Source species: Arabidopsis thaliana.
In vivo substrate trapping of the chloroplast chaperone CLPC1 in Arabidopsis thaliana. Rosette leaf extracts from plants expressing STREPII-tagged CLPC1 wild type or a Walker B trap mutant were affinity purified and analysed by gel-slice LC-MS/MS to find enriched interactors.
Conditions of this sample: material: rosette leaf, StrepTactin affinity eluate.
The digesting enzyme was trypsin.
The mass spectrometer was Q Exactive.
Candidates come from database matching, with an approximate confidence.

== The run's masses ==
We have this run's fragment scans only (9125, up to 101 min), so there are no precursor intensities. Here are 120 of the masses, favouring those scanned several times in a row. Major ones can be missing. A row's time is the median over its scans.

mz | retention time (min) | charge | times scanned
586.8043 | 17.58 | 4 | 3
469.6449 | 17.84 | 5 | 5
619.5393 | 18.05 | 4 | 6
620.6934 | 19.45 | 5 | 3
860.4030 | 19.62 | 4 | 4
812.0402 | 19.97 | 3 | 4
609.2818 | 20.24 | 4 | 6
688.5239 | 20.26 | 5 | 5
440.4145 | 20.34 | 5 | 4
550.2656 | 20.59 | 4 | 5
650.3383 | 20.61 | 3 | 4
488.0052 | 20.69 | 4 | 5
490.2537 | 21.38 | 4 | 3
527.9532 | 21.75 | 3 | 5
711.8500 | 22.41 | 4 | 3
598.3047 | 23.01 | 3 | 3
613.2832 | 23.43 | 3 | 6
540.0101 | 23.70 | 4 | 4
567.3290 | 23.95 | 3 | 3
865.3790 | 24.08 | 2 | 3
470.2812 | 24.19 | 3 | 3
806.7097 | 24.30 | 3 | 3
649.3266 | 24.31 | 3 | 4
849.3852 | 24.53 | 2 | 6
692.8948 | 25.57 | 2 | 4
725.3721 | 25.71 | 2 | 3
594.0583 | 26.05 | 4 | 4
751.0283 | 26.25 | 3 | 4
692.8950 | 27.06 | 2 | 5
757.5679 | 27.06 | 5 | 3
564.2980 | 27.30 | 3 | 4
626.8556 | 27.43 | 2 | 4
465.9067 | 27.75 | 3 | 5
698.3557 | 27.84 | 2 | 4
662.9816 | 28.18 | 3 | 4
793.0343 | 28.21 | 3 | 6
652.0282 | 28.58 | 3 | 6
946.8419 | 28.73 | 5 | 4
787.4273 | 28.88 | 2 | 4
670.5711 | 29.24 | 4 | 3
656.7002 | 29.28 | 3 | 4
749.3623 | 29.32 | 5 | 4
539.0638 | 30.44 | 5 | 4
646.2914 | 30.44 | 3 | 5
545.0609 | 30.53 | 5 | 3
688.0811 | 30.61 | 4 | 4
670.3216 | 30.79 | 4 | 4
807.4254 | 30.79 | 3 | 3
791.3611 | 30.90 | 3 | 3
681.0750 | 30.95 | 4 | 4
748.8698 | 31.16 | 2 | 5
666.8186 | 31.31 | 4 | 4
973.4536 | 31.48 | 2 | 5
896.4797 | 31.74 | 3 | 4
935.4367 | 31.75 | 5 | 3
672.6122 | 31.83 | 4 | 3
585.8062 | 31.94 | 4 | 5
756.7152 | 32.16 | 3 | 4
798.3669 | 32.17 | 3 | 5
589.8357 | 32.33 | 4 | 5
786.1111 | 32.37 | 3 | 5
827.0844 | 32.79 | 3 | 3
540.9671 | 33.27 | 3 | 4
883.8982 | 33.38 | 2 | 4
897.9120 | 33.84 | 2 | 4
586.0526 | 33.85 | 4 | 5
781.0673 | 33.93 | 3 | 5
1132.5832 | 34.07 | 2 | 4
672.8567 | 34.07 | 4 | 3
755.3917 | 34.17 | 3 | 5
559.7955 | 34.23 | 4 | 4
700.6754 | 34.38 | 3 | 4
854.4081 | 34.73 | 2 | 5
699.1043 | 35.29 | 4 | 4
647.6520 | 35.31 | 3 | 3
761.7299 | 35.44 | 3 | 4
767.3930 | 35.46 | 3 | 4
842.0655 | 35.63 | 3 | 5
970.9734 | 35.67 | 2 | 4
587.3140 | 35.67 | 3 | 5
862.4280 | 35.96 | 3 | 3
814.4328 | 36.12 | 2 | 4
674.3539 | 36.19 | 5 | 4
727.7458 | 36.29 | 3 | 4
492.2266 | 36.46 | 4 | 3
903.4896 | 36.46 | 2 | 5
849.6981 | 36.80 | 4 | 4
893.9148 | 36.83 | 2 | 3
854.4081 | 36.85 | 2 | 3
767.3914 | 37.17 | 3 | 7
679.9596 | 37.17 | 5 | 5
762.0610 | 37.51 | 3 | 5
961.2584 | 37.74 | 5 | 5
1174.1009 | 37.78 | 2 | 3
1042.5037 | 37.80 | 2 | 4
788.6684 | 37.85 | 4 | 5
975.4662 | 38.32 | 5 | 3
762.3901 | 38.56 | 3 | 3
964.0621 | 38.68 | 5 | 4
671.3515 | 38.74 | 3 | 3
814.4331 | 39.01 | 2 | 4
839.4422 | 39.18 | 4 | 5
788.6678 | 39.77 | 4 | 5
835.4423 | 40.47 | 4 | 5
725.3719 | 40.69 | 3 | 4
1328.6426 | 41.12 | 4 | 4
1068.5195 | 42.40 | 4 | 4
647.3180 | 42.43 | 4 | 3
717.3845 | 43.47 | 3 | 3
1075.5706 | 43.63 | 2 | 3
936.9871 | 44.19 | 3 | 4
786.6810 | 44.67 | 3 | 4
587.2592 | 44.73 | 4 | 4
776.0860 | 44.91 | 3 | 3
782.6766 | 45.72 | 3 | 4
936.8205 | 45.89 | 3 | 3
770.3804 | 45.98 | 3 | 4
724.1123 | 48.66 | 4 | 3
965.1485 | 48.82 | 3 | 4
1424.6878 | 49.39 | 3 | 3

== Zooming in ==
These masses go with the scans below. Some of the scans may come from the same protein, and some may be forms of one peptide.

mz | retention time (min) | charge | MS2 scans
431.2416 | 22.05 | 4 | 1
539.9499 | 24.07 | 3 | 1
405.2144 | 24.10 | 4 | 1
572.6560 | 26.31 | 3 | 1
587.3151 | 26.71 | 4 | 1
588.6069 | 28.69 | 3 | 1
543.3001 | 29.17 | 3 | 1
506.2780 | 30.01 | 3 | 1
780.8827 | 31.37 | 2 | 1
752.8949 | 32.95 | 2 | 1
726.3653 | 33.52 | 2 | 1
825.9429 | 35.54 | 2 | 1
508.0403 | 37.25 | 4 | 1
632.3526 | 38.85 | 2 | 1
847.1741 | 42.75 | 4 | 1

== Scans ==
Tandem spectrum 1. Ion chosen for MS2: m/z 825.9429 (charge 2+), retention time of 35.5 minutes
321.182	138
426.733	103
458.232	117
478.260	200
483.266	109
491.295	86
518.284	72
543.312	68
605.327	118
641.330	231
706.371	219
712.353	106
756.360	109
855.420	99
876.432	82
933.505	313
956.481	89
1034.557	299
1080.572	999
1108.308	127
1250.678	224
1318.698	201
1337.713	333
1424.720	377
Proposed sequence: LAESGIFNLTNAVSSK
Match probability: 0.99
Alternatives: n/a
Source protein: GroES-like zinc-binding alcohol dehydrogenase family protein (HER2, F4KAS6)
Peaks accounted for: 321.182 -> y3; 458.232 -> b5; 605.327 -> y6; 706.371 -> y7; 933.505 -> y9; 1080.572 -> y10; 1250.678 -> y12; 1337.713 -> y13

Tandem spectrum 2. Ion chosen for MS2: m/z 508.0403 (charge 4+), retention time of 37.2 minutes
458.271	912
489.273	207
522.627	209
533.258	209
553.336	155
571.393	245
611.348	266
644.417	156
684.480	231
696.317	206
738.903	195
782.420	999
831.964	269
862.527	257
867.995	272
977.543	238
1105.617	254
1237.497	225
Proposed sequence: VVPAVSEELKDAFLKDIR
Match probability: 0.90
Alternatives: n/a
Source protein: Eukaryotic translation initiation factor 2 subunit alpha (EIF2A, Q9FE78)
Peaks accounted for: 489.273 -> y8^2+; 553.336 -> b6; 644.417 -> y5; 738.903 -> y12^2+; 782.420 -> y13^2+; 831.964 -> y14^2+; 862.527 -> y7; 977.543 -> y8; 1105.617 -> y9

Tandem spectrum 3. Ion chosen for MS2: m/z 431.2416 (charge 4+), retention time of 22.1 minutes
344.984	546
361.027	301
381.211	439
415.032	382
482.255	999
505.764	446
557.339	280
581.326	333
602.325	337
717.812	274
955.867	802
Proposed sequence: IEREGKDVTIVTFSK
Match probability: 0.60
Alternatives: n/a
Source protein: Pyruvate dehydrogenase E1 component subunit beta-1, mitochondrial (PDH2, Q38799), if the peptide is right
Peaks accounted for: 381.211 -> y3; 482.255 -> y4; 505.764 -> b9-H2O^2+; 581.326 -> y5

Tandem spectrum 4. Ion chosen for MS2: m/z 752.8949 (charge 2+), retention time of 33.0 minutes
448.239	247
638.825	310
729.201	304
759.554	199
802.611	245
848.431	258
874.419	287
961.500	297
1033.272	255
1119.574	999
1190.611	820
Proposed sequence: TNVAGTLTLADIC(+57.02)R
Match probability: 0.90
Alternatives: n/a
Source protein: Bifunctional dTDP-4-dehydrorhamnose 3,5-epimerase/dTDP-4-dehydrorhamnose reductase (NRS/ER, Q9LQ04)
Peaks accounted for: 448.239 -> y3; 848.431 -> y7; 961.500 -> y8; 1119.574 -> y10; 1190.611 -> y11

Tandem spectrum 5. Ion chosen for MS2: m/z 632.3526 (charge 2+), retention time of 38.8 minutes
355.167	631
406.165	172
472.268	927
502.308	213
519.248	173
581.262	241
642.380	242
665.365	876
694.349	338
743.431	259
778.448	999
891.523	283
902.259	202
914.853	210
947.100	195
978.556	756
Proposed sequence: (+42.01)-AATSLLYNQLK
Match probability: 0.99
Alternatives: n/a
Source protein: 2-dehydro-3-deoxyphosphooctonate aldolase 1 (KDSA1, Q9AV97)
Peaks accounted for: 355.167 -> b4-H2O; 502.308 -> y4; 665.365 -> y5; 778.448 -> y6; 891.523 -> y7; 978.556 -> y8

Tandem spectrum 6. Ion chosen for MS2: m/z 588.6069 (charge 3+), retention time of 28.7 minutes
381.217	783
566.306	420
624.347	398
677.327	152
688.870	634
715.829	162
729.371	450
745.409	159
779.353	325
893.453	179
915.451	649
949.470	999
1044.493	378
Proposed sequence: NIAEYEEWYGQPHK
Match probability: 0.90
Alternatives: n/a
Source protein: Probable N-acetyl-gamma-glutamyl-phosphate reductase, chloroplastic (At2g19940, Q93Z70)
Peaks accounted for: 566.306 -> y5; 729.371 -> y6; 915.451 -> y7; 1044.493 -> y8

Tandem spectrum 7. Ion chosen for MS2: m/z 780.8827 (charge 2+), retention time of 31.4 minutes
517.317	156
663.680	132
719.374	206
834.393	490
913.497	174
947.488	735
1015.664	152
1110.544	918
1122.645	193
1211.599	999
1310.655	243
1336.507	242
Proposed sequence: SYVTYLDSDTLQR
Match probability: 0.99
Alternatives: n/a
Source protein: hypothetical protein (AT9943_LOCUS2717, A0A7G2E0N1)
Peaks accounted for: 517.317 -> y4; 719.374 -> y6; 834.393 -> y7; 947.488 -> y8; 1110.544 -> y9; 1211.599 -> y10; 1310.655 -> y11

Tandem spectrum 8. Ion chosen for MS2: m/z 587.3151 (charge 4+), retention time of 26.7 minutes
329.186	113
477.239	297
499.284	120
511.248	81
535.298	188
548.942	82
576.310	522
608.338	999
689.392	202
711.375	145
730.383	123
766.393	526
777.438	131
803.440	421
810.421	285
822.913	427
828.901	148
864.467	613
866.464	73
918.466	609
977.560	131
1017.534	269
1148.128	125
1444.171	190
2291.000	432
Proposed sequence: TQVIGVEPTESDILSGGKPGPHK
Match probability: 0.90
Alternatives: n/a
Source protein: Cysteine synthase, mitochondrial (OASC, Q43725)
Peaks accounted for: 329.186 -> b3; 499.284 -> b5; 535.298 -> y5; 711.375 -> y14^2+; 777.438 -> y8; 810.421 -> y16^2+; 864.467 -> y9; 977.560 -> y10

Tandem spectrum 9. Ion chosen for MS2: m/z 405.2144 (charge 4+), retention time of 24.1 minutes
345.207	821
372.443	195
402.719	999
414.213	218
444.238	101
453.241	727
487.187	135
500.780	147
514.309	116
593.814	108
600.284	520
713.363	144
Proposed sequence: LHYADLTDASSLRR
Match probability: 0.90
Alternatives: n/a
Source protein: GDP-mannose 4,6 dehydratase 2 (MUR1, P93031)
Peaks accounted for: 345.207 -> y6^2+; 402.719 -> y7^2+; 414.213 -> b3; 444.238 -> y8-H2O^2+; 453.241 -> y8^2+; 500.780 -> y9-H2O^2+; 514.309 -> y4-NH3; 593.814 -> y11-H2O^2+; 600.284 -> b5; 713.363 -> b6

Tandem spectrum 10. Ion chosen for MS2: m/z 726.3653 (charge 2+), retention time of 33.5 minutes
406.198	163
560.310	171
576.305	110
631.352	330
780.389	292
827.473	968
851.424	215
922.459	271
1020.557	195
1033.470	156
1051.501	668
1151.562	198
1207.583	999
Proposed sequence: MIGVEAAGFGLDSGK
Match probability: 0.99
Alternatives: n/a
Source protein: Tryptophan synthase beta chain 1, chloroplastic (TSB1, P14671) (or a close relative)
Peaks accounted for: 406.198 -> y4; 576.305 -> y6; 780.389 -> y8; 851.424 -> y9; 922.459 -> y10; 1051.501 -> y11; 1207.583 -> y13

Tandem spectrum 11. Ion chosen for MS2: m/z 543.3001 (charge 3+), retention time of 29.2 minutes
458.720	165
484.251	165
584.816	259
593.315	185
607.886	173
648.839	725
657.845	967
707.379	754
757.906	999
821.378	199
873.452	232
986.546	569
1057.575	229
Proposed sequence: ITVEQALNHQYLAK
Match probability: 0.99
Alternatives: n/a
Source protein: Mitogen-activated protein kinase 3 (MPK3, Q39023)
Peaks accounted for: 584.816 -> y10-NH3^2+; 593.315 -> y10^2+; 648.839 -> y11-H2O^2+; 657.845 -> y11^2+; 707.379 -> y12^2+; 757.906 -> y13^2+; 873.452 -> y7; 986.546 -> y8; 1057.575 -> y9

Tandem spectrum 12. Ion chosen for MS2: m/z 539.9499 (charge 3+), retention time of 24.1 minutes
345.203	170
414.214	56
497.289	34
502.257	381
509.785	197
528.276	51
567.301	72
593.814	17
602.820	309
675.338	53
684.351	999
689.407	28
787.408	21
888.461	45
Proposed sequence: LHYADLTDASSLRR
Match probability: 0.90
Alternatives: n/a
Source protein: GDP-mannose 4,6 dehydratase 2 (MUR1, P93031)
Peaks accounted for: 345.203 -> y6^2+; 414.214 -> b3; 502.257 -> y13^3+; 509.785 -> y9^2+; 567.301 -> y10^2+; 593.814 -> y11-H2O^2+; 602.820 -> y11^2+; 675.338 -> y12-H2O^2+; 684.351 -> y12^2+; 689.407 -> y6; 787.408 -> y7-NH3; 888.461 -> y8-NH3

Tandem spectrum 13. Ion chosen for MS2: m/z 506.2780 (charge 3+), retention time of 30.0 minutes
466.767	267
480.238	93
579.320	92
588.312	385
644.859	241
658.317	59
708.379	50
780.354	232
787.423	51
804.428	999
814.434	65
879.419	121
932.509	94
Proposed sequence: EVLGWKPQVGFEK
Match probability: 0.99
Alternatives: n/a
Source protein: GDP-mannose 4,6 dehydratase 2 (MUR1, P93031)
Peaks accounted for: 466.767 -> y8^2+; 480.238 -> y4; 579.320 -> y5; 588.312 -> y10^2+; 644.859 -> y11^2+; 804.428 -> y7; 932.509 -> y8

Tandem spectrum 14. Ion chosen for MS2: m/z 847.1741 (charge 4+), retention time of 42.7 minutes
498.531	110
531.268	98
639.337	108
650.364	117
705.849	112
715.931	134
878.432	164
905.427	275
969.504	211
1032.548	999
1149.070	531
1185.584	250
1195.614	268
Proposed sequence: SIVYGGGAAEIAC(+57.02)SLAVDAAADKYPGVEQYAIR
Match probability: 0.60
Alternatives: n/a
Source protein: T-complex protein 1 subunit epsilon (CCT5, O04450), if the peptide is right
Peaks accounted for: 650.364 -> y5; 1032.548 -> y9; 1149.070 -> y21^2+; 1195.614 -> y10

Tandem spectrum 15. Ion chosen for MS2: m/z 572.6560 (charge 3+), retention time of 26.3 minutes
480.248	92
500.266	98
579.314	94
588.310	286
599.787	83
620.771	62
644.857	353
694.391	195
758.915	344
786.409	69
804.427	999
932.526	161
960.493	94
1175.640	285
Relative to scan 13, this peptide measures about 199.13 Da heavier. Shared peaks include that scan's y4, y5, y7, y8, y10^2+ and y11^2+.
Proposed sequence: AKEVLGWKPQVGFEK
Match probability: 0.99
Alternatives: n/a
Source protein: GDP-mannose 4,6 dehydratase 2 (MUR1, P93031)
Peaks accounted for: 480.248 -> y4; 579.314 -> y5; 588.310 -> y10^2+; 644.857 -> y11^2+; 694.391 -> y12^2+; 758.915 -> y13^2+; 786.409 -> y7-H2O; 804.427 -> y7; 932.526 -> y8

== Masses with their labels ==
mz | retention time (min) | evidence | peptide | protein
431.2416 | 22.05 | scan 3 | IEREGKDVTIVTFSK (uncertain) | PDH2, if the peptide is right
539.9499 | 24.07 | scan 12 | LHYADLTDASSLRR | MUR1
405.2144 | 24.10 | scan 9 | LHYADLTDASSLRR | MUR1
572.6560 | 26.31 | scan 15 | AKEVLGWKPQVGFEK | MUR1
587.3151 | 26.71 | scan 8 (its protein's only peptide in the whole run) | TQVIGVEPTESDILSGGKPGPHK | OASC (rests on one peptide)
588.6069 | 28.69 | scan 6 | NIAEYEEWYGQPHK | At2g19940
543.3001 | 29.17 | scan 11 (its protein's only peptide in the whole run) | ITVEQALNHQYLAK | MPK3 (rests on one peptide)
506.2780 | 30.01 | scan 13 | EVLGWKPQVGFEK | MUR1
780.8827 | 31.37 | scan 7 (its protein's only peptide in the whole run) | SYVTYLDSDTLQR | hypothetical protein (A0A7G2E0N1) (rests on one peptide)
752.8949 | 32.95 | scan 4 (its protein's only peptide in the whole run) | TNVAGTLTLADIC(+57.02)R | NRS/ER (rests on one peptide)
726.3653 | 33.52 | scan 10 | MIGVEAAGFGLDSGK | TSB1 (or a close relative)
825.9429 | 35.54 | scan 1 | LAESGIFNLTNAVSSK | HER2
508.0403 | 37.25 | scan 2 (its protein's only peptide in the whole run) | VVPAVSEELKDAFLKDIR | EIF2A (rests on one peptide)
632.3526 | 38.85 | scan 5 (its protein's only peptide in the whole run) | (+42.01)-AATSLLYNQLK | KDSA1 (rests on one peptide)
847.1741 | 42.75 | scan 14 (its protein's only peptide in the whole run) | SIVYGGGAAEIAC(+57.02)SLAVDAAADKYPGVEQYAIR (uncertain) | CCT5, if the peptide is right (rests on one peptide)

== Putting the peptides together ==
- Scans 9, 12, 13 and 15: 3 peptides of GDP-mannose 4,6 dehydratase 2 (MUR1, P93031). These scans cover residues 87-100 and 328-342 of its 373 residues.